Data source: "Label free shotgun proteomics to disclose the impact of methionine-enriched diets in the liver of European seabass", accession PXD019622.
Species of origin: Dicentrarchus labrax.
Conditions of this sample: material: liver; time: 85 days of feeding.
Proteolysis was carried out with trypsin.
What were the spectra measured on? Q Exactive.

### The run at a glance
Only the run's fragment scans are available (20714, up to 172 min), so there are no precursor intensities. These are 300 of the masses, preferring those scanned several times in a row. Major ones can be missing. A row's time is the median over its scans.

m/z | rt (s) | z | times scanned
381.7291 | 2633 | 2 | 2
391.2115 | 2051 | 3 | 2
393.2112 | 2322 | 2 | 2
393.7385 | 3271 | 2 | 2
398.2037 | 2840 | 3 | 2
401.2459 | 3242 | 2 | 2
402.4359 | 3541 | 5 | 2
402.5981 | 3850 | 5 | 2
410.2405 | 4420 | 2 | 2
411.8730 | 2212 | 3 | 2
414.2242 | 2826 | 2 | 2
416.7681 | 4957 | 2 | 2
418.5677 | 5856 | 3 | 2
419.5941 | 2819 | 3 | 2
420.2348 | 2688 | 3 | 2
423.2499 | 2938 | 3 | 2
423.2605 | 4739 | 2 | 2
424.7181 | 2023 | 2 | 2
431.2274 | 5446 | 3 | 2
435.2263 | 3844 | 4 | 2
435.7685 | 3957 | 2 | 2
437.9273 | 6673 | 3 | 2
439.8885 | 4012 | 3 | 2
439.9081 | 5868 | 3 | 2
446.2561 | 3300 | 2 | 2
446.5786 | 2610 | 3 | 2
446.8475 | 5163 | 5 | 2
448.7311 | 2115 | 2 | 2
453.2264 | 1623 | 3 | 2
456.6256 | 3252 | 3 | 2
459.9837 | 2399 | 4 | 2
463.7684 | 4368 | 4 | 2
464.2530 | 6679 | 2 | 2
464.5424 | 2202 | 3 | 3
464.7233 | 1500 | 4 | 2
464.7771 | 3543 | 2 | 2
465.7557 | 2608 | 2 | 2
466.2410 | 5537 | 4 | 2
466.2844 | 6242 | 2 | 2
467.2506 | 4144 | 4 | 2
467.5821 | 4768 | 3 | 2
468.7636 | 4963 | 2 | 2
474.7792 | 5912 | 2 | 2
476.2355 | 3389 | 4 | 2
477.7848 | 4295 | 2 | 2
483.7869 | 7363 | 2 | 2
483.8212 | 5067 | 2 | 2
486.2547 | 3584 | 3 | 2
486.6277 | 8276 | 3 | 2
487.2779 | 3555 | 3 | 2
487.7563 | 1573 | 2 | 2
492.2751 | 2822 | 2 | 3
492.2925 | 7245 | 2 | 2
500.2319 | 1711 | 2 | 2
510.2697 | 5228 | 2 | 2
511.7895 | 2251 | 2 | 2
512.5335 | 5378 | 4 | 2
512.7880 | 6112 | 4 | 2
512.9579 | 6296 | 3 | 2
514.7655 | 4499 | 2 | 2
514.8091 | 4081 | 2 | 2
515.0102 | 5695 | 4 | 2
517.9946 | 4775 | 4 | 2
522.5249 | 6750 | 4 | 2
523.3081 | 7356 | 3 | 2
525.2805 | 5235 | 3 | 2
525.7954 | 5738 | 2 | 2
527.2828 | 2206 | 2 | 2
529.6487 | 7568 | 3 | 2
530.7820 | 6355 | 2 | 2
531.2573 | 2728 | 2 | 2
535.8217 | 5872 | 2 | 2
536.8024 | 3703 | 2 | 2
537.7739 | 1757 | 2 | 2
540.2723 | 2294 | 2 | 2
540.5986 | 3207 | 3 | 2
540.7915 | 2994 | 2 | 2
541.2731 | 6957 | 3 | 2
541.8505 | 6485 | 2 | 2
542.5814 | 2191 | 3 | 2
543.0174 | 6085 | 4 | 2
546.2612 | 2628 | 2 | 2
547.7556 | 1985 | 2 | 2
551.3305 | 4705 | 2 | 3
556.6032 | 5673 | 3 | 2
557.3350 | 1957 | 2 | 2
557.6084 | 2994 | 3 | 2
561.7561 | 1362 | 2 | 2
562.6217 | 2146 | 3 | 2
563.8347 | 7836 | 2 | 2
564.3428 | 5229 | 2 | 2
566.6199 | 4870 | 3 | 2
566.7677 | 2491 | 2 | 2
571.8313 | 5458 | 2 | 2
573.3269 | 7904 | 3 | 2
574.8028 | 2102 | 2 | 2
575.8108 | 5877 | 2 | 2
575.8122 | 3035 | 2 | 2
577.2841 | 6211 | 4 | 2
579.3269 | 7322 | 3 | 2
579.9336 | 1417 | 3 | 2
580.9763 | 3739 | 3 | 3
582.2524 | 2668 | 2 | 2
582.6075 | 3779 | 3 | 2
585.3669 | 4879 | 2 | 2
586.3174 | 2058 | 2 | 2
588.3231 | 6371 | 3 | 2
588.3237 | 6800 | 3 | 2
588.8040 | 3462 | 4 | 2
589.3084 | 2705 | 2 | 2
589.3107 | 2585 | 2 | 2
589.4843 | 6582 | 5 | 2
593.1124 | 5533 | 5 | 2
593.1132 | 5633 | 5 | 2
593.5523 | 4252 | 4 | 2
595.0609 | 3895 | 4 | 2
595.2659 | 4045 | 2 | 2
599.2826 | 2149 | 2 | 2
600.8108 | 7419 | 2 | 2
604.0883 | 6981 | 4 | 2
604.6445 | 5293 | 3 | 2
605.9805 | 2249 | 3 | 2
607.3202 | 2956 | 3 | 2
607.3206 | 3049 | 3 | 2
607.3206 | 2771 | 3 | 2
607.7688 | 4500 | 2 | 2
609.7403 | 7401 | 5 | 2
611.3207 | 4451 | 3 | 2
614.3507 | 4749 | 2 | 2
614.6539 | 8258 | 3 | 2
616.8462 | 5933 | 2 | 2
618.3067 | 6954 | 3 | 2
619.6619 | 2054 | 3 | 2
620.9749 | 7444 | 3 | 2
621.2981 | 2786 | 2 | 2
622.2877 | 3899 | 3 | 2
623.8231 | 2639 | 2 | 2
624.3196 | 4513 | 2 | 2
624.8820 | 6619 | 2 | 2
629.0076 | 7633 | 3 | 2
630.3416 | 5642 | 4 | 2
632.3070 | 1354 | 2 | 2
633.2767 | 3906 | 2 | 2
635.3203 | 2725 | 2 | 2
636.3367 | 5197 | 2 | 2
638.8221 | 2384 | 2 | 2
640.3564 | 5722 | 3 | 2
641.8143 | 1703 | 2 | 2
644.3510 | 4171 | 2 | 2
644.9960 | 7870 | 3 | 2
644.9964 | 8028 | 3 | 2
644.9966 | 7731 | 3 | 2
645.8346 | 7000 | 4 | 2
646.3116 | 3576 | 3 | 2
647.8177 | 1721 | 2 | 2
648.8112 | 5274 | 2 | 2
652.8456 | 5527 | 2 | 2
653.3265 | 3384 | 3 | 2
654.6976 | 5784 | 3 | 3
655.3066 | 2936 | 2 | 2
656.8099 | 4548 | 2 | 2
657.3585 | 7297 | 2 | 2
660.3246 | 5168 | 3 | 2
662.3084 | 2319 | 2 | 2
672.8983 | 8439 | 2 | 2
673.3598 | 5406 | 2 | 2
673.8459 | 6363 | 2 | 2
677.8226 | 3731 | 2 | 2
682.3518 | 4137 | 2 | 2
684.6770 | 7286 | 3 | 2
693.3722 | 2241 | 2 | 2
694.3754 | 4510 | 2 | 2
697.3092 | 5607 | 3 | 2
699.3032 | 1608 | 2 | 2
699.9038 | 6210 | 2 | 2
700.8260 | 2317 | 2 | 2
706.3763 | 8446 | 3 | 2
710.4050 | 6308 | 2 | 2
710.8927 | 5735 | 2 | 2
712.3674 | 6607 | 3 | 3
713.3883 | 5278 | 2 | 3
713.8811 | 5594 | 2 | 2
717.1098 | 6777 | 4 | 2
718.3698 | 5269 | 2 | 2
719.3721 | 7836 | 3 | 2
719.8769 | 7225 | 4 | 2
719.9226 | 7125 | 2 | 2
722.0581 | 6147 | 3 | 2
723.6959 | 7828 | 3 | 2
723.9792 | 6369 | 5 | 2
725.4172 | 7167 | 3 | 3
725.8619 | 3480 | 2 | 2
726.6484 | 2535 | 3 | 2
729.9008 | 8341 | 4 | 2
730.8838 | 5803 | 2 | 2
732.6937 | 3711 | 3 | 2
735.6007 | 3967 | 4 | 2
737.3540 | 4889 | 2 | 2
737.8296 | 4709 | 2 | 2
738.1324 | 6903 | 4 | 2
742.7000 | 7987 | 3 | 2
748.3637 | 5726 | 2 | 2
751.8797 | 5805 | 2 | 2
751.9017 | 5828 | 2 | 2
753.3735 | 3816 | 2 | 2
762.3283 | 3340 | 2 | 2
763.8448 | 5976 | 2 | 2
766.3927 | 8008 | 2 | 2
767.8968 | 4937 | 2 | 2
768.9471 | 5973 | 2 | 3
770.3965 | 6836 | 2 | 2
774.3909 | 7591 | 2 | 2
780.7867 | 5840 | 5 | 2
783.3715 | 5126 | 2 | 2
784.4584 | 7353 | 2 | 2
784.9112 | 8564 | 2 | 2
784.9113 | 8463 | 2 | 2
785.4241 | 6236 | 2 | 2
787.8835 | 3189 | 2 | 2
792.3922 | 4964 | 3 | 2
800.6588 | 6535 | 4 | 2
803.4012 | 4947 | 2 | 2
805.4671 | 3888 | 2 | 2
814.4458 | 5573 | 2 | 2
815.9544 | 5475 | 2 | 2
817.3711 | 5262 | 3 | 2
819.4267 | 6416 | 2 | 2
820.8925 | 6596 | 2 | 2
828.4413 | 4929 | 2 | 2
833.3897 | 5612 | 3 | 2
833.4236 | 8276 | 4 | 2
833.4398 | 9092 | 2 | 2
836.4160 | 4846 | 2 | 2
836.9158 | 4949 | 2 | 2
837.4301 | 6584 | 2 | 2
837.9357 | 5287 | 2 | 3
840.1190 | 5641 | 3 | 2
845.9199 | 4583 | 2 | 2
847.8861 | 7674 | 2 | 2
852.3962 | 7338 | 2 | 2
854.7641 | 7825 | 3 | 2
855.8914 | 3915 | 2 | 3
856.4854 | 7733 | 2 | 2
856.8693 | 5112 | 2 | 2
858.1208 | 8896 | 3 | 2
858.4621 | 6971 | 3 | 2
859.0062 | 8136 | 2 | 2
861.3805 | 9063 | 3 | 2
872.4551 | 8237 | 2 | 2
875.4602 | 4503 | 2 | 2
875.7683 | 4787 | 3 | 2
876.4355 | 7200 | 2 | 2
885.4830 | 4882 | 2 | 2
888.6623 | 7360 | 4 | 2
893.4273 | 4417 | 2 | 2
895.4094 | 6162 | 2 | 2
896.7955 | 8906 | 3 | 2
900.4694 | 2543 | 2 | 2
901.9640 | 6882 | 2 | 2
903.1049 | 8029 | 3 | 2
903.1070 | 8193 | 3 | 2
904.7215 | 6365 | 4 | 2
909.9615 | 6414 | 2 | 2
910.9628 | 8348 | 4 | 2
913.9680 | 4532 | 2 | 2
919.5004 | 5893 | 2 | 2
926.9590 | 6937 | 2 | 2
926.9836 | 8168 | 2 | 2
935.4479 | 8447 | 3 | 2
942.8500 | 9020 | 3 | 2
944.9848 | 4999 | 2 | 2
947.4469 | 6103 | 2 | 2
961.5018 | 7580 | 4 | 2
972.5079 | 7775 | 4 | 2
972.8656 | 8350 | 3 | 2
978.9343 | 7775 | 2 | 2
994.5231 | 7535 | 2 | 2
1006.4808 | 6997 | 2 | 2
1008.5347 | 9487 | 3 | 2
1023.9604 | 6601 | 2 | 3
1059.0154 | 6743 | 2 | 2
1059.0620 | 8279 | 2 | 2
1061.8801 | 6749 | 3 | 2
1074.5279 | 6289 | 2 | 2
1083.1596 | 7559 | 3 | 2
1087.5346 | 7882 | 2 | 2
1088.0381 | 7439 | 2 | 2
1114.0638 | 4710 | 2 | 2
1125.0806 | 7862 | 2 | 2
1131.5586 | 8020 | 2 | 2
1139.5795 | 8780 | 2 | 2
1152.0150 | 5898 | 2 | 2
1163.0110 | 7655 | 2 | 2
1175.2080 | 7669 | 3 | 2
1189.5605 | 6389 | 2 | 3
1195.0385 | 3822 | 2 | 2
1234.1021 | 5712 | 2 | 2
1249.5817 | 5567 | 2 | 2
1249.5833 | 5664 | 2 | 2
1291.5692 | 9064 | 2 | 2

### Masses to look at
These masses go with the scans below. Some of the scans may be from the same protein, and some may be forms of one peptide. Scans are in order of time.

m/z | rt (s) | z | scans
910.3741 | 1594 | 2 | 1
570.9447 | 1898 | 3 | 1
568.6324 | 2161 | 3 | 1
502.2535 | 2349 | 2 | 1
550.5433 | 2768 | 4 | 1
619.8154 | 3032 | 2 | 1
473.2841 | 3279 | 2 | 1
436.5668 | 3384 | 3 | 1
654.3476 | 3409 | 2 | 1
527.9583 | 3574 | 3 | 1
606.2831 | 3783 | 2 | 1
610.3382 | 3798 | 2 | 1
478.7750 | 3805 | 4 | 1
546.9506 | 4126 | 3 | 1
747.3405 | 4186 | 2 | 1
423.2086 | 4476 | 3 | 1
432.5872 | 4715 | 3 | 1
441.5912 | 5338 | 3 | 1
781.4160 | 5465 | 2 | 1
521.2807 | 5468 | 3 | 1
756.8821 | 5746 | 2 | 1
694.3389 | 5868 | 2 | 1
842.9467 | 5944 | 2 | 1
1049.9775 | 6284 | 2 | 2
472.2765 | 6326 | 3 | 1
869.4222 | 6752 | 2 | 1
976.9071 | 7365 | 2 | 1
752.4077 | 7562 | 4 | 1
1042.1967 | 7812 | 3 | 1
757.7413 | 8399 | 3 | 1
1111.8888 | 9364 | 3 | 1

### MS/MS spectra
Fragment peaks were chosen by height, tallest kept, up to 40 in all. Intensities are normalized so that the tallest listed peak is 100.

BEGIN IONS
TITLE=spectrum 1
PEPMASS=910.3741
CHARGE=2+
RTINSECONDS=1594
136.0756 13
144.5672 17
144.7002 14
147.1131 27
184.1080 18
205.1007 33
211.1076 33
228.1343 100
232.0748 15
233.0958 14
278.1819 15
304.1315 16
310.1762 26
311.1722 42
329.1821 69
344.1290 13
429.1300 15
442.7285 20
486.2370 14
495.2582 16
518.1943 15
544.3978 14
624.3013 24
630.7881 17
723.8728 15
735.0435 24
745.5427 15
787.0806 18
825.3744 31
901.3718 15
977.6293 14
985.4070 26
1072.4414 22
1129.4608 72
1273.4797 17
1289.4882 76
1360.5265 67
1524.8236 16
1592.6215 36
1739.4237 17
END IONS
Match: VQTMAC(+57.02)GSC(+57.02)SNENAYK
Assignment confidence: 99%
Lower-ranked matches: none found
Source protein: 4-aminobutyrate aminotransferase, mitochondrial (abat, A0A8C4DWR6)
Matched peaks: 147.11 (y1); 310.18 (y2); 495.26 (y4); 624.30 (y5); 825.37 (y7); 985.41 (y8); 1072.44 (y9); 1129.46 (y10); 1289.49 (y11); 1360.53 (y12); 1592.62 (y14); 228.13 (b2); 329.18 (b3); 211.11 (b2-17); 311.17 (b3-18); 901.37 (precursor-18^2); 205.10 (int. TM-28); 232.07 (int. AC(+57.02)); 233.10 (int. TM); 304.13 (int. TMA); 136.08 (immonium Y)

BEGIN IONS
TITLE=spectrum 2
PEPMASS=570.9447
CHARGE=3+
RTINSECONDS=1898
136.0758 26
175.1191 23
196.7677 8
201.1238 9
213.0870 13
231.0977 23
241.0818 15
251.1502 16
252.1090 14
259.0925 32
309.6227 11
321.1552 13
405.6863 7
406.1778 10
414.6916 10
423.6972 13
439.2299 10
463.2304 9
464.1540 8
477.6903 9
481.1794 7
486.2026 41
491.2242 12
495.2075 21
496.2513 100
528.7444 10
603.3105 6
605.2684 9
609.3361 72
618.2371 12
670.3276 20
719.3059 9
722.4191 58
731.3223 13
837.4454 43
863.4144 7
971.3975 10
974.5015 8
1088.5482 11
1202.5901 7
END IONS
Match: EEIHNNHDLIGTYR
Assignment confidence: 99%
Lower-ranked matches: none found
Source protein: N-myc downstream regulated 1a (ndrg1a, A0A8C4I191)
Matched peaks: 175.12 (y1); 439.23 (y3); 496.25 (y4); 609.34 (y5); 722.42 (y6); 837.45 (y7); 974.50 (y8); 1088.55 (y9); 1202.59 (y10); 670.33 (y11^2); 259.09 (b2); 495.21 (b8^2); 321.16 (y2-17); 241.08 (b2-18); 491.22 (b4-18); 605.27 (b5-18); 719.31 (b6-18); 971.40 (b8-18); 486.20 (b8-18^2); 231.10 (a2); 251.15 (int. IH); 252.11 (int. HN); 481.18 (int. NNHD); 136.08 (immonium Y)

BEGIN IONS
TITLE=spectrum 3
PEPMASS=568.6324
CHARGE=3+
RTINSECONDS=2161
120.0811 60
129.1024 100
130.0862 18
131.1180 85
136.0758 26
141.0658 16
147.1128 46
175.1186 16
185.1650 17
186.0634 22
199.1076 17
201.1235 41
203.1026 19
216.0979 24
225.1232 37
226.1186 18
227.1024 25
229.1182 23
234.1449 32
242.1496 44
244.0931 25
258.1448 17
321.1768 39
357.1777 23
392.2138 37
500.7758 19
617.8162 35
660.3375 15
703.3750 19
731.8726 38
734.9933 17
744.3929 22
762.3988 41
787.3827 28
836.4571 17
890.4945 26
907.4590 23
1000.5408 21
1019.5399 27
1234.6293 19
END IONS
Match: LQDLSQEKEQLASSK
Assignment confidence: 99%
Lower-ranked matches: none found
Source protein: Diaphanous related formin 1 (A0A8C4I047)
Matched peaks: 147.11 (y1); 234.14 (y2); 321.18 (y3); 392.21 (y4); 762.40 (y7); 890.49 (y8); 1019.54 (y9); 1234.63 (y11); 617.82 (y11^2); 731.87 (y13^2); 242.15 (b2); 357.18 (b3); 129.10 (y1-18); 130.09 (y1-17); 744.39 (y7-18); 787.38 (y14-17^2); 225.12 (b2-17); 201.12 (int. LS); 216.10 (int. SQ); 229.12 (int. DL); 244.09 (int. QD); 258.14 (int. EK)

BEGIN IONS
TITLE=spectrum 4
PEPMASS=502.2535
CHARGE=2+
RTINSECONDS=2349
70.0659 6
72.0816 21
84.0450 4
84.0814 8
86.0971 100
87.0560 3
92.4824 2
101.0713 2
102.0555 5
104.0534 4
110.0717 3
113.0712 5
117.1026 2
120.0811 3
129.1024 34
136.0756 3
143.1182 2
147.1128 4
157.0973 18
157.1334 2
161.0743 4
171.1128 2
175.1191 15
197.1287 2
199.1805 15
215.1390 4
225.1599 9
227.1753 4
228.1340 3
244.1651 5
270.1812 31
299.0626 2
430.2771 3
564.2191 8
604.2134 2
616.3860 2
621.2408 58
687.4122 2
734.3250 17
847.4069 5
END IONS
Match: GVLLGGC(+57.02)GDR
Assignment confidence: 99%
Lower-ranked matches: none found
Source protein: 4-aminobutyrate aminotransferase, mitochondrial (abat, A0A8C4DWR6)
Matched peaks: 175.12 (y1); 564.22 (y5); 621.24 (y6); 734.33 (y7); 847.41 (y8); 157.10 (b2); 270.18 (b3); 604.21 (y6-17); 129.10 (a2); 143.12 (int. LG-28); 171.11 (int. LG); 199.18 (int. LL-28); 227.18 (int. LL); 228.13 (int. LGG); 72.08 (immonium V); 86.10 (immonium L/I)

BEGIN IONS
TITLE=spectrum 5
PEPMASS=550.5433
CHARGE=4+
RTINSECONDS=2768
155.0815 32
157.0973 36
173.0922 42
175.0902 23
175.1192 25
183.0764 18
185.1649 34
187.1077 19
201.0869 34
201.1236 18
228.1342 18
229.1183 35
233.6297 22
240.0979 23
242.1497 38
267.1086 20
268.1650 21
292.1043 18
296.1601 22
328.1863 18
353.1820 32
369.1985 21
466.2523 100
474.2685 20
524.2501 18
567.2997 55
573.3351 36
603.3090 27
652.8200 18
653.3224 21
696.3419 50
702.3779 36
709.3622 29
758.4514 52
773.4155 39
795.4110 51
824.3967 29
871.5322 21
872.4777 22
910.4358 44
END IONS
Match: EAIQQLVIKEHDVETPHGR
Assignment confidence: 99%
Lower-ranked matches: none found
Source protein: N-myc downstream regulated 1a (ndrg1a, A0A8C4I191)
Matched peaks: 175.12 (y1); 369.20 (y3); 466.25 (y4); 233.63 (y4^2); 567.30 (y5); 696.34 (y6); 795.41 (y7); 910.44 (y8); 524.25 (y9^2); 652.82 (y11^2); 709.36 (y12^2); 201.09 (b2); 183.08 (b2-18); 296.16 (b3-18); 173.09 (a2); 201.12 (int. VE-28); 229.12 (int. VE); 242.15 (int. IQ); 267.11 (int. EH); 653.32 (y11^2 M+1)
Likely also present: GVAM(+15.99)NPVEHPFGGGNHQHIGKPSTIR [z=5] - 157.10 (b2); 228.13 (b3); 573.34 (y5); 758.45 (y7); 871.53 (y8)

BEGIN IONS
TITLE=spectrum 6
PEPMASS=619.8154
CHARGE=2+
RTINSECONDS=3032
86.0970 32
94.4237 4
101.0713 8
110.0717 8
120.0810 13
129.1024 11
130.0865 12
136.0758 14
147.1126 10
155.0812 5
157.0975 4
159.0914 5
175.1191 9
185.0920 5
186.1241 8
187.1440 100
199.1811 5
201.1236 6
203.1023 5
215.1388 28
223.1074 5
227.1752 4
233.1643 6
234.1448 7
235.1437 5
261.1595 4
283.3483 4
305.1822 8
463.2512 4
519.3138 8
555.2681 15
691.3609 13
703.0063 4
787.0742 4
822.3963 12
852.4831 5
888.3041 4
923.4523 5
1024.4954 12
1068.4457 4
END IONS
Match: TITTMGDTLASK
Assignment confidence: 90%
Lower-ranked matches: none found
Source protein: Protein transport protein sec16 (sec16a, A0A8C4E789)
Matched peaks: 147.11 (y1); 234.14 (y2); 305.18 (y3); 519.31 (y5); 691.36 (y7); 822.40 (y8); 923.45 (y9); 1024.50 (y10); 215.14 (b2); 129.10 (y1-18); 130.09 (y1-17); 187.14 (a2); 185.09 (int. TT-18); 203.10 (int. TT); 86.10 (immonium L/I)

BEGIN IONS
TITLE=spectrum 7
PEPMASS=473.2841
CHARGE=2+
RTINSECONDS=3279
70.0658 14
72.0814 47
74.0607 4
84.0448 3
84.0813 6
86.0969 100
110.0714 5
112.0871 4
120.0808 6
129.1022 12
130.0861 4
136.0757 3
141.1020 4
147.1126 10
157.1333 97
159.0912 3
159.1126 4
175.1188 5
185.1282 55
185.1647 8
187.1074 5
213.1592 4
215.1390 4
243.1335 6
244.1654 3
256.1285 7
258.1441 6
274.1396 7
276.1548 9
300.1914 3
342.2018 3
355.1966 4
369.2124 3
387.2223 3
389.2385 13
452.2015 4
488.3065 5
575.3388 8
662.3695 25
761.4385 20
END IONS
Match: ALVSSVLEK
Assignment confidence: 99%
Lower-ranked matches: none found
Source protein: Peroxisomal trans-2-enoyl-CoA reductase (A0A8C4II00)
Matched peaks: 147.11 (y1); 276.15 (y2); 389.24 (y3); 488.31 (y4); 575.34 (y5); 662.37 (y6); 761.44 (y7); 185.13 (b2); 129.10 (y1-18); 130.09 (y1-17); 258.14 (y2-18); 157.13 (a2); 159.11 (int. VS-28); 185.16 (int. LV-28); 187.11 (int. VS); 213.16 (int. LV); 215.14 (int. LE-28); 243.13 (int. LE); 256.13 (int. VSS-18); 274.14 (int. VSS); 300.19 (int. LVS); 342.20 (int. VLE); 387.22 (int. LVSS); 72.08 (immonium V); 84.04 (immonium E-18); 84.08 (immonium K-17); 86.10 (immonium L/I)

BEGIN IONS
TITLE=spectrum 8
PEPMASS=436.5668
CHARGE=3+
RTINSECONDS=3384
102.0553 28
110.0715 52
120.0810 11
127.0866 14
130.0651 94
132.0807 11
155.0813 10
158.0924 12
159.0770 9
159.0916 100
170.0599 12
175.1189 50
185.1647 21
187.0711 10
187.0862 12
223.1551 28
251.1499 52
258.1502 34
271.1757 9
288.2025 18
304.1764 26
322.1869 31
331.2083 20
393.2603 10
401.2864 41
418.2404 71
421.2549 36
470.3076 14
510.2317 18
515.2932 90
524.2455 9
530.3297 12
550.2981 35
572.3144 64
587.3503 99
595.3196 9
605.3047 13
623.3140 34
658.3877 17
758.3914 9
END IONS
Match: HLAVEWGPSGVR
Assignment confidence: 99%
Lower-ranked matches: none found
Source protein: Peroxisomal 2,4-dienoyl-CoA reductase [(3E)-enoyl-CoA-producing] (decr2, A0A8C4GJ35)
Matched peaks: 175.12 (y1); 331.21 (y3); 418.24 (y4); 515.29 (y5); 258.15 (y5^2); 572.31 (y6); 758.39 (y7); 251.15 (b2); 322.19 (b3); 421.25 (b4); 550.30 (b5); 158.09 (y1-17); 304.18 (b3-18); 223.16 (a2); 393.26 (a4); 127.09 (int. GP-28); 155.08 (int. GP); 102.06 (immonium E); 110.07 (immonium H); 159.09 (immonium W)

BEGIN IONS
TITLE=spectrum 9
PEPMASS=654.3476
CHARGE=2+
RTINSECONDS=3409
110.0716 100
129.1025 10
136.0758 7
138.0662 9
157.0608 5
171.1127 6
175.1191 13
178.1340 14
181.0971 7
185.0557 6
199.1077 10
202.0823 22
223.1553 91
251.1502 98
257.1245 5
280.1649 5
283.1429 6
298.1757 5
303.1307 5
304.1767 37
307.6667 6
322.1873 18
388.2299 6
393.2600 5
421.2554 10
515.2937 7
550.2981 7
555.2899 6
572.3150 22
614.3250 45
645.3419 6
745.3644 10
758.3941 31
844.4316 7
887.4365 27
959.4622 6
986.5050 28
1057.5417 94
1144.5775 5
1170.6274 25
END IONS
The same neutral mass as scan 8, in a different charge state and at about the same time. Recurring here: that scan's b2, b3, b4, b5, y1, y5, y6 and y7.
Match: HLAVEWGPSGVR
Assignment confidence: 99%
Lower-ranked matches: none found
Source protein: Peroxisomal 2,4-dienoyl-CoA reductase [(3E)-enoyl-CoA-producing] (decr2, A0A8C4GJ35)
Matched peaks: 175.12 (y1); 515.29 (y5); 572.32 (y6); 758.39 (y7); 887.44 (y8); 986.51 (y9); 1057.54 (y10); 1170.63 (y11); 251.15 (b2); 322.19 (b3); 421.26 (b4); 550.30 (b5); 555.29 (y6-17); 304.18 (b3-18); 223.16 (a2); 393.26 (a4); 645.34 (precursor-18^2); 171.11 (int. AV); 110.07 (immonium H)
Likely also present: SNTPTVVDGKDVMPEVNR [z=3] - 202.08 (b2); 303.13 (b3); 388.23 (y3); 614.33 (y5); 745.36 (y6); 844.43 (y7); 959.46 (y8); 1144.58 (y10)

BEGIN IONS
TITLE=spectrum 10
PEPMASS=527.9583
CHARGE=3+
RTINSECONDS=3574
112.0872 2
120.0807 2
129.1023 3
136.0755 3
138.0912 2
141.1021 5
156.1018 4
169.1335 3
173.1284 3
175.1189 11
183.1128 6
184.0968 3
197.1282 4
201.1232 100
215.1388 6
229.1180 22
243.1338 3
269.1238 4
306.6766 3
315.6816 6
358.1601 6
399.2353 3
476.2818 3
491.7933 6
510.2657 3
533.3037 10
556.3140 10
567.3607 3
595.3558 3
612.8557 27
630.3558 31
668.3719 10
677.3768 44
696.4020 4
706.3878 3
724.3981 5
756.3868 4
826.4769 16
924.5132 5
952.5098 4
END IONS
Match: DLEIERPVPGTTVR
Assignment confidence: 99%
Lower-ranked matches: none found
Source protein: N-myc downstream regulated 1a (ndrg1a, A0A8C4I191)
Matched peaks: 175.12 (y1); 476.28 (y4); 533.30 (y5); 630.36 (y6); 315.68 (y6^2); 826.48 (y8); 491.79 (y9^2); 556.31 (y10^2); 612.86 (y11^2); 677.38 (y12^2); 229.12 (b2); 358.16 (b3); 756.39 (b6); 952.51 (b8); 306.68 (y6-18^2); 668.37 (y12-18^2); 201.12 (a2); 924.51 (a8); 169.13 (int. PV-28); 197.13 (int. PV); 215.14 (int. LE-28); 243.13 (int. LE); 399.24 (int. IER); 112.09 (immonium R-17)

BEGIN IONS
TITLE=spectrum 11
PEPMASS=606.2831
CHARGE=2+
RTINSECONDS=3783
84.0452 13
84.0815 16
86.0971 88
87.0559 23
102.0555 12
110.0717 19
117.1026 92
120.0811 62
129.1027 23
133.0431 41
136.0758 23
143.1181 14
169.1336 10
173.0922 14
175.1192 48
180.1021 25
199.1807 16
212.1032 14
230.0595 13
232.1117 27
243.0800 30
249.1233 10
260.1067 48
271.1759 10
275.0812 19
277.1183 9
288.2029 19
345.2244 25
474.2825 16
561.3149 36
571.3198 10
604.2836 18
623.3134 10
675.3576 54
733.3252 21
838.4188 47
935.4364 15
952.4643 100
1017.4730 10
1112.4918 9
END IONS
Match: VC(+57.02)NYNSWIR
Assignment confidence: 99%
Lower-ranked matches: none found
Source protein: trypsin (LOC127366573, A0A8C4F9G2)
Matched peaks: 175.12 (y1); 288.20 (y2); 474.28 (y3); 561.31 (y4); 675.36 (y5); 838.42 (y6); 952.46 (y7); 1112.49 (y8); 260.11 (b2); 271.18 (y2-17); 935.44 (y7-17); 232.11 (a2); 275.08 (int. C(+57.02)N); 86.10 (immonium L/I); 87.06 (immonium N); 133.04 (immonium C(cam)); 136.08 (immonium Y)

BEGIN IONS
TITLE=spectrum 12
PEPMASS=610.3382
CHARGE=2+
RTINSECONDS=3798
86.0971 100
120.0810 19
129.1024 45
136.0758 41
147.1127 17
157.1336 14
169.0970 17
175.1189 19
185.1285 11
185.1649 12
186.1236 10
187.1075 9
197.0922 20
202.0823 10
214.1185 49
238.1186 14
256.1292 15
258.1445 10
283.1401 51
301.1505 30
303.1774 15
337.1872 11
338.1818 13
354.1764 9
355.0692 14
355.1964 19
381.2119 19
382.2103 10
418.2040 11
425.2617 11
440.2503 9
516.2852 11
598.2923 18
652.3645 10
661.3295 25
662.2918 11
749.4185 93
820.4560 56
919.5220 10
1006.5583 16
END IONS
Match: VNSVAPGTIFSK
Assignment confidence: 99%
Lower-ranked matches: none found
Source protein: Peroxisomal trans-2-enoyl-CoA reductase (A0A8C4II00)
Matched peaks: 147.11 (y1); 381.21 (y3); 652.36 (y6); 749.42 (y7); 820.46 (y8); 919.52 (y9); 1006.56 (y10); 214.12 (b2); 301.15 (b3); 129.10 (y1-18); 197.09 (b2-17); 283.14 (b3-18); 382.21 (b4-18); 186.12 (a2); 169.10 (int. AP); 187.11 (int. SV); 202.08 (int. NS); 238.12 (int. PGT-18); 256.13 (int. PGT); 258.14 (int. SVA); 355.20 (int. SVAP); 516.29 (int. PGTIF); 86.10 (immonium L/I); 120.08 (immonium F)

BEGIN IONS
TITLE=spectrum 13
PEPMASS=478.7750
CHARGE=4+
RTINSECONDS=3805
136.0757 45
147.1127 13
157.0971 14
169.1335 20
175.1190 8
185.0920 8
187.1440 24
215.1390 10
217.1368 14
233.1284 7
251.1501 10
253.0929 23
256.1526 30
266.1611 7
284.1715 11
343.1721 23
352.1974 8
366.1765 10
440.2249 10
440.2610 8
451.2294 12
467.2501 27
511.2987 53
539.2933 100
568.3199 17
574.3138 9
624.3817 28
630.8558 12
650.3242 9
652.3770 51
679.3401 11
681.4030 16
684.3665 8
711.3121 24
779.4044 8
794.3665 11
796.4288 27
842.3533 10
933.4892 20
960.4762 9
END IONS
Match: ADRPVILTIHDIGLNHK
Assignment confidence: 99%
Lower-ranked matches: none found
Source protein: N-myc downstream regulated 1a (ndrg1a, A0A8C4I191)
Matched peaks: 147.11 (y1); 284.17 (y2); 511.30 (y4); 256.15 (y4^2); 568.32 (y5); 681.40 (y6); 796.43 (y7); 933.49 (y8); 467.25 (y8^2); 574.31 (y10^2); 630.86 (y11^2); 343.17 (b3); 440.22 (b4); 539.29 (b5); 652.38 (b6); 266.16 (y2-18); 779.40 (y7-17); 624.38 (a6); 187.14 (int. LT-28); 215.14 (int. LT); 251.15 (int. IH); 253.09 (int. HD); 352.20 (int. TIH); 366.18 (int. IHD)

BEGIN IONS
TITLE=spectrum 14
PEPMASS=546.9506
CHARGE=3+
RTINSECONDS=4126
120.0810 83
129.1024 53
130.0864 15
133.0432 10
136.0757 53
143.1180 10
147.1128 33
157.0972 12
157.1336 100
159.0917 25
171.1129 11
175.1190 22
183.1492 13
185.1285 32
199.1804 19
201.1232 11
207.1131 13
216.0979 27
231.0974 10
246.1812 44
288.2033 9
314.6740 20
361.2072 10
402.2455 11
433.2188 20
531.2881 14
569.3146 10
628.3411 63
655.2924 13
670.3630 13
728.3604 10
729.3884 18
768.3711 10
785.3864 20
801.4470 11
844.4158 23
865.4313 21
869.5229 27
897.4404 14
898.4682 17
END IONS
Match: AISPDKENFYLDVK
Assignment confidence: 90%
Lower-ranked matches: none found
Source protein: NAD(P) transhydrogenase, mitochondrial (nnt, A0A8P4GE10)
Matched peaks: 147.11 (y1); 246.18 (y2); 361.21 (y3); 898.47 (y7); 185.13 (b2); 129.10 (y1-18); 130.09 (y1-17); 157.13 (a2); 201.12 (int. IS); 120.08 (immonium F); 136.08 (immonium Y)

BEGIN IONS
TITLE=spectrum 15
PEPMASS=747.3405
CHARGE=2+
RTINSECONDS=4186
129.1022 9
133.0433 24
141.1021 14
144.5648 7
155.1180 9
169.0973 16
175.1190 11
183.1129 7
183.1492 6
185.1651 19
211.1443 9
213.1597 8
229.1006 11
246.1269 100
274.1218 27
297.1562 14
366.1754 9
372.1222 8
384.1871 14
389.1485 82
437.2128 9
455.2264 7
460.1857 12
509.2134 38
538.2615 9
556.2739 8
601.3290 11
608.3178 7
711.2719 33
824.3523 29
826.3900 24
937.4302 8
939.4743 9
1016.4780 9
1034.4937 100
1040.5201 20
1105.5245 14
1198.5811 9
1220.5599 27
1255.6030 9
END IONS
Match: C(+57.02)LDAPILSDSSC(+57.02)R
Assignment confidence: 99%
Lower-ranked matches: none found
Source protein: trypsin (LOC127366573, A0A8C4F9G2)
Matched peaks: 175.12 (y1); 509.21 (y4); 711.27 (y6); 824.35 (y7); 1034.49 (y9); 1105.52 (y10); 1220.56 (y11); 274.12 (b2); 389.15 (b3); 460.19 (b4); 1016.48 (y9-18); 133.04 (a1); 246.13 (a2); 141.10 (int. AP-28); 169.10 (int. AP); 183.15 (int. PI-28); 211.14 (int. PI)

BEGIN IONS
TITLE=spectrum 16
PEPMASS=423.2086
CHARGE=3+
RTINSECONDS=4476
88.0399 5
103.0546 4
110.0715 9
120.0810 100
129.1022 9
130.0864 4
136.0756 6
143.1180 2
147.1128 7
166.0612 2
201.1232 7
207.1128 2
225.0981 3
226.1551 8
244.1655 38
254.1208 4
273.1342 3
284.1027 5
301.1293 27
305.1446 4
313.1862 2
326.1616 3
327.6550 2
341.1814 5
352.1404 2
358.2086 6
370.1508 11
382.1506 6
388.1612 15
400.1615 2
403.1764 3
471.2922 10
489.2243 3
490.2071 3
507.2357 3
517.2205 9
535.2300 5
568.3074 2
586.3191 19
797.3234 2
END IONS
Match: YHSFFDLNPK
Assignment confidence: 99%
Lower-ranked matches: none found
Source protein: PH domain-containing protein (fermt2, A0A8C4EDD3)
Matched peaks: 147.11 (y1); 244.17 (y2); 358.21 (y3); 471.29 (y4); 586.32 (y5); 301.13 (b2); 388.16 (b3); 535.23 (b4); 797.32 (b6); 129.10 (y1-18); 130.09 (y1-17); 226.16 (y2-18); 341.18 (y3-17); 568.31 (y5-18); 370.15 (b3-18); 517.22 (b4-18); 273.13 (a2); 507.24 (a4); 225.10 (int. HS); 88.04 (immonium D); 110.07 (immonium H); 120.08 (immonium F); 136.08 (immonium Y)

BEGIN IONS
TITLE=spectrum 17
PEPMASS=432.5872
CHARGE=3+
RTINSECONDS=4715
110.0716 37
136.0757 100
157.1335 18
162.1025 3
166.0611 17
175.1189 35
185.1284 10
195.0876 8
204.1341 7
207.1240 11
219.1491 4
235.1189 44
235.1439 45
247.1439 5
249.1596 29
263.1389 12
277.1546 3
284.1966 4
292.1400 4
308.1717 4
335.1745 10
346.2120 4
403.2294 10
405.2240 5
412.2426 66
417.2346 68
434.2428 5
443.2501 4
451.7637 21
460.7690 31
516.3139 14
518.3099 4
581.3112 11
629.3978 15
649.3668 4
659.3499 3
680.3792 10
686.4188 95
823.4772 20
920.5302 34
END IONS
Match: VYIPHGLILDR
Assignment confidence: 99%
Lower-ranked matches: none found
Source protein: Hypoxanthine phosphoribosyltransferase (hprt1, A0A8P4K156)
Matched peaks: 175.12 (y1); 403.23 (y3); 516.31 (y4); 629.40 (y5); 686.42 (y6); 823.48 (y7); 412.24 (y7^2); 920.53 (y8); 460.77 (y8^2); 263.14 (b2); 451.76 (y8-18^2); 235.14 (a2); 195.09 (int. HG); 207.12 (int. PH-28); 235.12 (int. PH); 249.16 (int. YI-28); 277.15 (int. YI); 292.14 (int. PHG); 308.17 (int. HGL); 405.22 (int. IPHG); 518.31 (int. PHGLI); 110.07 (immonium H); 136.08 (immonium Y)
Likely also present: ALVFVMGK [z=2] - 185.13 (b2); 204.13 (y2); 284.20 (b3); 335.17 (y3); 434.24 (y4); 581.31 (y5); 680.38 (y6)

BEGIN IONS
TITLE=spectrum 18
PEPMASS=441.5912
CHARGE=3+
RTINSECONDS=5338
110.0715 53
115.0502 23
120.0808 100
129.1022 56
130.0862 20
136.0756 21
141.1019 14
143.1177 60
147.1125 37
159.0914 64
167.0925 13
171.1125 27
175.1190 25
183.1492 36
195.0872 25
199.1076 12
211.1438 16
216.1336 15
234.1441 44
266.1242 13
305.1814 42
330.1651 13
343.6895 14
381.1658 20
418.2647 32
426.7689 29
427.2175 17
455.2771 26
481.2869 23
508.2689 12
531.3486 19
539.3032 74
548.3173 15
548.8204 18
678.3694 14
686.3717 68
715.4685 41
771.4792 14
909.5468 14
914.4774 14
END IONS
Match: GGLWGHALLLASK
Assignment confidence: 99%
Lower-ranked matches: none found
Source protein: Protein transport protein sec16 (sec16a, A0A8C4E789)
Matched peaks: 147.11 (y1); 234.14 (y2); 305.18 (y3); 418.26 (y4); 531.35 (y5); 715.47 (y7); 426.77 (y8^2); 909.55 (y9); 455.28 (y9^2); 548.32 (y10^2); 115.05 (b2); 129.10 (y1-18); 130.09 (y1-17); 216.13 (y2-18); 143.12 (int. GL-28); 167.09 (int. GH-28); 171.11 (int. GL); 195.09 (int. GH); 266.12 (int. GHA); 381.17 (int. WGH); 110.07 (immonium H); 159.09 (immonium W); 548.82 (y10^2 M+1)

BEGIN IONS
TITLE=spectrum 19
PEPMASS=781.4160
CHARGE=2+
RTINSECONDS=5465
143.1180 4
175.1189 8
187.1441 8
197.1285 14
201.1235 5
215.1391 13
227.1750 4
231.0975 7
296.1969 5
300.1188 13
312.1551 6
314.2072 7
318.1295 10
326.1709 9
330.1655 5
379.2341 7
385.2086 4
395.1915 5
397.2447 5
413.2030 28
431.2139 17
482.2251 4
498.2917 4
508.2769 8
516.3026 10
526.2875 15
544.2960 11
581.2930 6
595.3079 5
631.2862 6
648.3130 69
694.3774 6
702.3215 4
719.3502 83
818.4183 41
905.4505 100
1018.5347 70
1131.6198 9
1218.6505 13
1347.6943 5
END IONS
Match: ITESLLSVAPSGMTR
Assignment confidence: 99%
Lower-ranked matches: none found
Source protein: 4-aminobutyrate aminotransferase, mitochondrial (abat, A0A8C4DWR6)
Matched peaks: 175.12 (y1); 648.31 (y6); 719.35 (y7); 818.42 (y8); 905.45 (y9); 1018.53 (y10); 1131.62 (y11); 1218.65 (y12); 1347.69 (y13); 215.14 (b2); 431.21 (b4); 544.30 (b5); 631.29 (y6-17); 702.32 (y7-17); 197.13 (b2-18); 326.17 (b3-18); 413.20 (b4-18); 526.29 (b5-18); 187.14 (a2); 516.30 (a5); 201.12 (int. SL); 227.18 (int. LL); 231.10 (int. TE); 296.20 (int. SLL-18); 300.12 (int. TES-18); 312.16 (int. ESL-18); 314.21 (int. SLL); 318.13 (int. TES); 330.17 (int. ESL)

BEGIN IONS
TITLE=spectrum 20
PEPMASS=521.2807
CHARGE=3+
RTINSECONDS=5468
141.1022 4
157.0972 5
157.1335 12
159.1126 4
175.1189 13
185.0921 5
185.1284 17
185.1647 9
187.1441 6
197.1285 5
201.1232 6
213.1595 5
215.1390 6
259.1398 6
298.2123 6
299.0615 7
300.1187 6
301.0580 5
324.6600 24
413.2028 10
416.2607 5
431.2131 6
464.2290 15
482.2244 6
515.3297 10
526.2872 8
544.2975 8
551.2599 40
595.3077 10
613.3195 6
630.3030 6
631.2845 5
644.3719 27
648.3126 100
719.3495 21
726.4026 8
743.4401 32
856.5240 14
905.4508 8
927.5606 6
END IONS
Same neutral mass as scan 19, in a different charge state and at about the same time. Recurring here: that scan's b2, b4, b5, y1, y6, y7 and y9.
Match: ITESLLSVAPSGMTR
Assignment confidence: 99%
Lower-ranked matches: none found
Source protein: 4-aminobutyrate aminotransferase, mitochondrial (abat, A0A8C4DWR6)
Matched peaks: 175.12 (y1); 464.23 (y4); 551.26 (y5); 648.31 (y6); 324.66 (y6^2); 719.35 (y7); 905.45 (y9); 215.14 (b2); 431.21 (b4); 544.30 (b5); 259.14 (y2-17); 630.30 (y6-18); 631.28 (y6-17); 197.13 (b2-18); 413.20 (b4-18); 526.29 (b5-18); 726.40 (b7-18); 187.14 (a2); 157.10 (int. PS-28); 185.09 (int. PS); 201.12 (int. SL)
Likely also present: LAIVEVLQR [z=2] - 185.13 (b2); 298.21 (b3); 416.26 (y3); 515.33 (y4); 644.37 (y5); 743.44 (y6); 856.52 (y7); 927.56 (y8)

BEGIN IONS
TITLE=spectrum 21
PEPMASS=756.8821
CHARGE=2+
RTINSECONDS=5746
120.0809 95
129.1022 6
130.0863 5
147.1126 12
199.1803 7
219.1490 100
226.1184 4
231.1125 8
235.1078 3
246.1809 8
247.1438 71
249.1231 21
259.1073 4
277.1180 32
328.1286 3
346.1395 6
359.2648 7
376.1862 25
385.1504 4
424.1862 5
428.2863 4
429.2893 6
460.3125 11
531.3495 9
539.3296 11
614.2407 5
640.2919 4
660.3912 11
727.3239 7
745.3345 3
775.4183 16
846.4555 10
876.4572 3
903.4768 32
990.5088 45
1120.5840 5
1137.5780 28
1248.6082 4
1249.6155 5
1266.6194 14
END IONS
Match: VFEFSGADEATLVK
Assignment confidence: 75%
Lower-ranked matches: something unlisted, 25%
Matched peaks: 147.11 (y1); 246.18 (y2); 359.26 (y3); 460.31 (y4); 531.35 (y5); 660.39 (y6); 775.42 (y7); 846.46 (y8); 903.48 (y9); 990.51 (y10); 1137.58 (y11); 1266.62 (y12); 247.14 (b2); 376.19 (b3); 129.10 (y1-18); 130.09 (y1-17); 1248.61 (y12-18); 219.15 (a2); 235.11 (int. FS); 249.12 (int. FE-28); 259.11 (int. FE-18); 277.12 (int. FE); 424.19 (int. FEF); 120.08 (immonium F); 1249.62 (y12-18 M+1)

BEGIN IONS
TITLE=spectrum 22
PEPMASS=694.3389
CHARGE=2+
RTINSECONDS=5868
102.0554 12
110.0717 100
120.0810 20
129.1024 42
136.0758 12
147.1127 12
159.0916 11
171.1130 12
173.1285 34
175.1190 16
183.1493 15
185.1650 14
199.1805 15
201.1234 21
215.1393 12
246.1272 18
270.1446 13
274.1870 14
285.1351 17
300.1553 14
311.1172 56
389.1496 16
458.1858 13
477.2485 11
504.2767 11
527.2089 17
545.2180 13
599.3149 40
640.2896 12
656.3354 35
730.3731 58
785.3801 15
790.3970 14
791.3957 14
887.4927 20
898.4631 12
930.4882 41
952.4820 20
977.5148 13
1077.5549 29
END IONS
Match: (+42.01)-MHFSIPETEVR
Assignment confidence: 99%
Lower-ranked matches: none found
Source protein: Sorting nexin-17 (snx17, A0A8C4EUJ5)
Matched peaks: 175.12 (y1); 274.19 (y2); 504.28 (y4); 730.37 (y6); 930.49 (y8); 1077.55 (y9); 311.12 (b2); 458.19 (b3); 545.22 (b4); 527.21 (b4-18); 640.29 (b5-18); 173.13 (int. SI-28); 201.12 (int. SI); 285.14 (int. HF); 102.06 (immonium E); 110.07 (immonium H); 120.08 (immonium F)

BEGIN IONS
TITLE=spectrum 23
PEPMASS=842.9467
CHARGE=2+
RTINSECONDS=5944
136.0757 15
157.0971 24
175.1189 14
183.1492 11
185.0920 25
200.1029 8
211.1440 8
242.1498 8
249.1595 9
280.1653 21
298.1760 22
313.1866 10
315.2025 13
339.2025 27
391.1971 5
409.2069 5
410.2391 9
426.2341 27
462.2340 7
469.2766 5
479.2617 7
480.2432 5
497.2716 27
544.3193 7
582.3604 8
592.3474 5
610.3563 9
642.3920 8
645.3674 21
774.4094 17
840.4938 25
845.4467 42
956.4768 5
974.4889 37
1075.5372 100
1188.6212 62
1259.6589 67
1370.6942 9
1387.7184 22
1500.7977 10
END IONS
Match: SPLQALTEAETQQLR
Assignment confidence: 99%
Lower-ranked matches: none found
Source protein: 4-hydroxy-2-oxoglutarate aldolase, mitochondrial (hoga1, A0A8C4DU53)
Matched peaks: 175.12 (y1); 544.32 (y4); 645.37 (y5); 774.41 (y6); 845.45 (y7); 974.49 (y8); 1075.54 (y9); 1188.62 (y10); 1259.66 (y11); 1387.72 (y12); 1500.80 (y13); 185.09 (b2); 298.18 (b3); 426.23 (b4); 497.27 (b5); 610.36 (b6); 956.48 (y8-18); 1370.69 (y12-17); 280.17 (b3-18); 409.21 (b4-17); 479.26 (b5-18); 480.24 (b5-17); 592.35 (b6-18); 157.10 (a2); 469.28 (a5); 582.36 (a6); 183.15 (int. PL-28); 200.10 (int. QA); 211.14 (int. PL); 242.15 (int. LQ); 313.19 (int. LQA); 339.20 (int. PLQ); 410.24 (int. PLQA)

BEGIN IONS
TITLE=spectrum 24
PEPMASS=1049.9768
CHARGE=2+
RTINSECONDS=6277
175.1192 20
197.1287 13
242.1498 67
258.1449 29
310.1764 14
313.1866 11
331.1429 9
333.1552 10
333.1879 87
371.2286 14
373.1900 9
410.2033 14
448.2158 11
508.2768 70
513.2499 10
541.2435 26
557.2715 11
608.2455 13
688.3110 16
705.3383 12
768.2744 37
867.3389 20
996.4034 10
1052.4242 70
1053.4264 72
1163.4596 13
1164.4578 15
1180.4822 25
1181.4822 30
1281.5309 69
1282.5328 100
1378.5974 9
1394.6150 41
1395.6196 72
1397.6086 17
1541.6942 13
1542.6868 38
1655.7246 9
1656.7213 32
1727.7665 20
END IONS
Match: unknown

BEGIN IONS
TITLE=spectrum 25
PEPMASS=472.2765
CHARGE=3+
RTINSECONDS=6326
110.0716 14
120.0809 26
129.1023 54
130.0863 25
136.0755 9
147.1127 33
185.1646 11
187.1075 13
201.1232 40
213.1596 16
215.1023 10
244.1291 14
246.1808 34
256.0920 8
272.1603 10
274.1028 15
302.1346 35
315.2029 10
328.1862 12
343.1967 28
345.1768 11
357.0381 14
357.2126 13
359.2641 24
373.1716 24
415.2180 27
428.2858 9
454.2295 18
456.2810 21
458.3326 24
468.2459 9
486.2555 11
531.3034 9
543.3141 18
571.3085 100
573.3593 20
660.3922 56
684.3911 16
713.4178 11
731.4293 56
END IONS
Match: DIKDVLASDVLVK
Assignment confidence: 99%
Lower-ranked matches: none found
Source protein: NAD(P) transhydrogenase, mitochondrial (nnt, A0A8P4GE10)
Matched peaks: 147.11 (y1); 246.18 (y2); 359.26 (y3); 458.33 (y4); 573.36 (y5); 660.39 (y6); 731.43 (y7); 357.21 (b3); 571.31 (b5); 684.39 (b6); 129.10 (y1-18); 130.09 (y1-17); 713.42 (y7-18); 454.23 (b4-18); 201.12 (a2); 543.31 (a5); 185.16 (int. VL-28); 187.11 (int. DV-28); 213.16 (int. VL); 215.10 (int. DV); 244.13 (int. KD); 256.09 (int. ASD-18); 272.16 (int. LAS); 274.10 (int. ASD); 302.13 (int. SDV); 328.19 (int. DVL); 343.20 (int. KDV); 373.17 (int. ASDV); 415.22 (int. SDVL); 456.28 (int. IKDV)

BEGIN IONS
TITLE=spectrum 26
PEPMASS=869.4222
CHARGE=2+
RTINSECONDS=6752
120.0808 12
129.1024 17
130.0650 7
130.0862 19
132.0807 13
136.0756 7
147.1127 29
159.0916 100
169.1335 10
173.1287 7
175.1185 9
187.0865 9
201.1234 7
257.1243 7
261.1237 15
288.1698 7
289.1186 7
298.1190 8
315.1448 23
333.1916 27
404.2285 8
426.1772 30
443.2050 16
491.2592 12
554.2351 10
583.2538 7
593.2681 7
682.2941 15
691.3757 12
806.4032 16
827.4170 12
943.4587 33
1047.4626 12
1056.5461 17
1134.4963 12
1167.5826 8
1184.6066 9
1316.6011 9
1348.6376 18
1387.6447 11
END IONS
Match: (-17.03)-QQWQQLHDSLSAWK
Assignment confidence: 98%
Lower-ranked matches: none found
Source protein: Eukaryotic translation initiation factor 3 subunit M (EIF3M, A0A8P4KPK7)
Matched peaks: 147.11 (y1); 333.19 (y2); 404.23 (y3); 491.26 (y4); 691.38 (y6); 806.40 (y7); 943.46 (y8); 1056.55 (y9); 1184.61 (y10); 426.18 (b3); 554.24 (b4); 682.29 (b5); 1047.46 (b8); 1134.50 (b9); 129.10 (y1-18); 130.09 (y1-17); 1167.58 (y10-17); 1316.60 (b11-18); 1387.64 (b12-18); 173.13 (int. SL-28); 201.12 (int. SL); 257.12 (int. QQ); 315.14 (int. QW); 443.21 (int. QWQ); 159.09 (immonium W)

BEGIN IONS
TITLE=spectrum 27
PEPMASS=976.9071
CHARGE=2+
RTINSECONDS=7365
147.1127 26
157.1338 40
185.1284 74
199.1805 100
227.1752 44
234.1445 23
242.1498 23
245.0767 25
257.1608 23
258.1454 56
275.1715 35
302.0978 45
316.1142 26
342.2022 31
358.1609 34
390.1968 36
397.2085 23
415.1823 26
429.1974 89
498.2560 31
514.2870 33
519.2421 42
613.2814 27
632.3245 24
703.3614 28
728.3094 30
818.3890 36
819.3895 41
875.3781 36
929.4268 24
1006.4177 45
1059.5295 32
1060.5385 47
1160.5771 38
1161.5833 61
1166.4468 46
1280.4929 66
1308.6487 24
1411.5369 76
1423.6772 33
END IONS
Match: LAEDIMNC(+57.02)MFDDTYSK
Assignment confidence: 99%
Lower-ranked matches: none found
Source protein: Protein flightless-1 homolog (flii, A0A8C4DQI9)
Matched peaks: 147.11 (y1); 234.14 (y2); 397.21 (y3); 498.26 (y4); 613.28 (y5); 728.31 (y6); 875.38 (y7); 1006.42 (y8); 1166.45 (y9); 1280.49 (y10); 1411.54 (y11); 185.13 (b2); 429.20 (b4); 157.13 (a2); 316.11 (int. AED); 358.16 (int. EDI)

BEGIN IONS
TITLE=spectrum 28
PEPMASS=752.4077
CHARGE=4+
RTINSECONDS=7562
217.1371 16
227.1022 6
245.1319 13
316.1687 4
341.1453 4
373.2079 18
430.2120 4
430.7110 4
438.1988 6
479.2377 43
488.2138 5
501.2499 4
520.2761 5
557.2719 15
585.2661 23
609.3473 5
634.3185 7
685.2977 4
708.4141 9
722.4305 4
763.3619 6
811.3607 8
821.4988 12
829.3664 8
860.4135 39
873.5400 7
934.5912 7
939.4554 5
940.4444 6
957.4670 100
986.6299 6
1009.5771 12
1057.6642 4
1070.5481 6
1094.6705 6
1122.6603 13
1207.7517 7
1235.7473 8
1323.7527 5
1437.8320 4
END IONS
Match: LMANANSLSTLVNRPALGILPPENFPEK
Assignment confidence: 90%
Lower-ranked matches: none found
Source protein: 4-aminobutyrate aminotransferase, mitochondrial (abat, A0A8C4DWR6)
Matched peaks: 373.21 (y3); 520.28 (y4); 634.32 (y5); 763.36 (y6); 860.41 (y7); 430.71 (y7^2); 957.47 (y8); 479.24 (y8^2); 1070.55 (y9); 245.13 (b2); 316.17 (b3); 430.21 (b4); 501.25 (b5); 939.46 (y8-18); 940.44 (y8-17); 685.30 (b7-17); 217.14 (a2); 227.10 (int. PE); 341.15 (int. PEN); 438.20 (int. PPEN); 488.21 (int. PENF); 585.27 (int. PPENF)

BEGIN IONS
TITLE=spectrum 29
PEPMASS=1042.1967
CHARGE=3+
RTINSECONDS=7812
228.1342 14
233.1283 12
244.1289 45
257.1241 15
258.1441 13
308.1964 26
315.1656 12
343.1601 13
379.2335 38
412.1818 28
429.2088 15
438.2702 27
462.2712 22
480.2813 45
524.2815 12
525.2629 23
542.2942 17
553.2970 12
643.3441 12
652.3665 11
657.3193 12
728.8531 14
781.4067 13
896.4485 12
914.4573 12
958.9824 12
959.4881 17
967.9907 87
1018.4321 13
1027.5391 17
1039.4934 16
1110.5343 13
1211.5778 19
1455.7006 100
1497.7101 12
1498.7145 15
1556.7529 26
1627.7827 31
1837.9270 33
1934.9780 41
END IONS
Match: TAAANLDLSGIYPPIATPFTAEEEVDYKK
Assignment confidence: 99%
Lower-ranked matches: none found
Source protein: 4-hydroxy-2-oxoglutarate aldolase, mitochondrial (hoga1, A0A8C4DU53)
Matched peaks: 438.27 (y3); 553.30 (y4); 652.37 (y5); 781.41 (y6); 1039.49 (y8); 1110.53 (y9); 1211.58 (y10); 1455.70 (y12); 1556.75 (y13); 1627.78 (y14); 1837.93 (y16); 1934.98 (y17); 967.99 (y17^2); 244.13 (b3); 315.17 (b4); 429.21 (b5); 542.29 (b6); 657.32 (b7); 914.46 (b10); 1027.54 (b11); 958.98 (y17-18^2); 412.18 (b5-17); 524.28 (b6-18); 525.26 (b6-17); 896.45 (b10-18); 228.13 (int. NL); 257.12 (int. AAN); 258.14 (int. LSG); 308.20 (int. PPI); 343.16 (int. NLD); 379.23 (int. PPIA); 480.28 (int. PPIAT); 959.49 (y17-18^2 M+1)

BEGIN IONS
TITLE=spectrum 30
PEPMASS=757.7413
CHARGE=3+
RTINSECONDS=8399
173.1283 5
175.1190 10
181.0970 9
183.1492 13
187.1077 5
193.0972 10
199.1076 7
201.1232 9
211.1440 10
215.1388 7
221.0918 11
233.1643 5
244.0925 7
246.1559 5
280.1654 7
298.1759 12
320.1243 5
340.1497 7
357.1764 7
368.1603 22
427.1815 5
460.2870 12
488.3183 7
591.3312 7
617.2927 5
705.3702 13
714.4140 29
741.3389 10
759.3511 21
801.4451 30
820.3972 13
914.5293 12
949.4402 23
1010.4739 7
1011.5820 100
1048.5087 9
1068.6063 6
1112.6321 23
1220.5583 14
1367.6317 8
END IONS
Match: QDLSSLDVSTLTPLSPEIISR
Assignment confidence: 99%
Lower-ranked matches: none found
Source protein: protein-synthesizing GTPase (eif2s3, A0A8C4E795)
Matched peaks: 175.12 (y1); 488.32 (y4); 714.41 (y6); 801.45 (y7); 914.53 (y8); 1011.58 (y9); 1112.63 (y10); 244.09 (b2); 357.18 (b3); 759.35 (b7); 340.15 (b3-17); 427.18 (b4-17); 741.34 (b7-18); 173.13 (int. LS-28); 181.10 (int. TP-18); 183.15 (int. PL-28); 187.11 (int. VS); 199.11 (int. TP); 201.12 (int. LS); 211.14 (int. PL); 215.14 (int. TL); 280.17 (int. PLS-18); 298.18 (int. PLS)

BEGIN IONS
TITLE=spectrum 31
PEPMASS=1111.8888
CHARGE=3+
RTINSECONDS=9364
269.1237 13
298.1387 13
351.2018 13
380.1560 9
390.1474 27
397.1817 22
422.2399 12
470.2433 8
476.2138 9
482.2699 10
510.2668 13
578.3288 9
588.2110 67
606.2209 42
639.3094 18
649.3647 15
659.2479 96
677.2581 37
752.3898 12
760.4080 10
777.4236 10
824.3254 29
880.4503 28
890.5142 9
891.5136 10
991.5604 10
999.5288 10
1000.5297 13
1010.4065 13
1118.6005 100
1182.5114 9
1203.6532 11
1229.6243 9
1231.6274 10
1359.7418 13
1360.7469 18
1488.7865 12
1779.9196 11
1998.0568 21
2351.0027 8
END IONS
Match: no confident match

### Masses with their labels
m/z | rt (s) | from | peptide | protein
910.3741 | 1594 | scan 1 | VQTMAC(+57.02)GSC(+57.02)SNENAYK | abat
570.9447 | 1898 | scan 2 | EEIHNNHDLIGTYR | ndrg1a
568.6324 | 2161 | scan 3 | LQDLSQEKEQLASSK | Diaphanous related formin 1 (A0A8C4I047)
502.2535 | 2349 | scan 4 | GVLLGGC(+57.02)GDR | abat
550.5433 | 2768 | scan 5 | EAIQQLVIKEHDVETPHGR | ndrg1a
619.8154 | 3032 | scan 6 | TITTMGDTLASK | sec16a
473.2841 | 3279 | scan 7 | ALVSSVLEK | Peroxisomal trans-2-enoyl-CoA reductase (A0A8C4II00)
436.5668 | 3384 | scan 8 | HLAVEWGPSGVR | decr2
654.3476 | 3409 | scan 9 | HLAVEWGPSGVR | decr2
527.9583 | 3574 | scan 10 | DLEIERPVPGTTVR | ndrg1a
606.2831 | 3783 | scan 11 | VC(+57.02)NYNSWIR | trypsin (A0A8C4F9G2)
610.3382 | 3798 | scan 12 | VNSVAPGTIFSK | Peroxisomal trans-2-enoyl-CoA reductase (A0A8C4II00)
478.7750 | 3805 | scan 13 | ADRPVILTIHDIGLNHK | ndrg1a
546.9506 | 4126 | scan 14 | AISPDKENFYLDVK | nnt
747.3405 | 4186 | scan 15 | C(+57.02)LDAPILSDSSC(+57.02)R | trypsin (A0A8C4F9G2)
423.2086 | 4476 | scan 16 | YHSFFDLNPK | fermt2
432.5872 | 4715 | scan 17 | VYIPHGLILDR | hprt1
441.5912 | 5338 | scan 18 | GGLWGHALLLASK | sec16a
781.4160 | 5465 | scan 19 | ITESLLSVAPSGMTR | abat
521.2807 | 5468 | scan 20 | ITESLLSVAPSGMTR | abat
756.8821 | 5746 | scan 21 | VFEFSGADEATLVK (uncertain) | -
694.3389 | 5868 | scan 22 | (+42.01)-MHFSIPETEVR | snx17
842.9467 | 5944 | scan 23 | SPLQALTEAETQQLR | hoga1
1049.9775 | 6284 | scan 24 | unassigned | -
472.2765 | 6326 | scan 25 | DIKDVLASDVLVK | nnt
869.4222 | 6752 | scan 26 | (-17.03)-QQWQQLHDSLSAWK | EIF3M
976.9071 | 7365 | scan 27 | LAEDIMNC(+57.02)MFDDTYSK | flii
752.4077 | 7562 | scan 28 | LMANANSLSTLVNRPALGILPPENFPEK | abat
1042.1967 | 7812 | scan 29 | TAAANLDLSGIYPPIATPFTAEEEVDYKK | hoga1
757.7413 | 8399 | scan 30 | QDLSSLDVSTLTPLSPEIISR | eif2s3
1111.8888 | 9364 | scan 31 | unassigned | -

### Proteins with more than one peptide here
- Scans 1, 4, 19, 20 and 28: 4 peptides of 4-aminobutyrate aminotransferase, mitochondrial (abat, A0A8C4DWR6). These scans cover residues 117-175 and 463-472 of its 502 residues.
- Scans 2, 5, 10 and 13: 4 peptides of N-myc downstream regulated 1a (ndrg1a, A0A8C4I191). These scans cover residues 129-147, 158-174, 303-316 and 340-353 of its 504 residues.
- Scans 6 and 18: 2 peptides of Protein transport protein sec16 (sec16a, A0A8C4E789). These scans cover residues 1579-1591 and 1661-1672 of its 2368 residues.
- Scans 7 and 12: 2 peptides of Peroxisomal trans-2-enoyl-CoA reductase (A0A8C4II00). These scans cover residues 91-99 and 198-209 of its 304 residues.
- Scans 11 and 15: 2 peptides of trypsin (LOC127366573, A0A8C4F9G2). These scans cover residues 161-173 and 233-241 of its 247 residues.
- Scans 14 and 25: 2 peptides of NAD(P) transhydrogenase, mitochondrial (nnt, A0A8P4GE10). These scans cover residues 116-128 and 399-412 of its 1087 residues.
- Scans 23 and 29: 2 peptides of 4-hydroxy-2-oxoglutarate aldolase, mitochondrial (hoga1, A0A8C4DU53). These scans cover residues 29-57 and 305-319 of its 328 residues.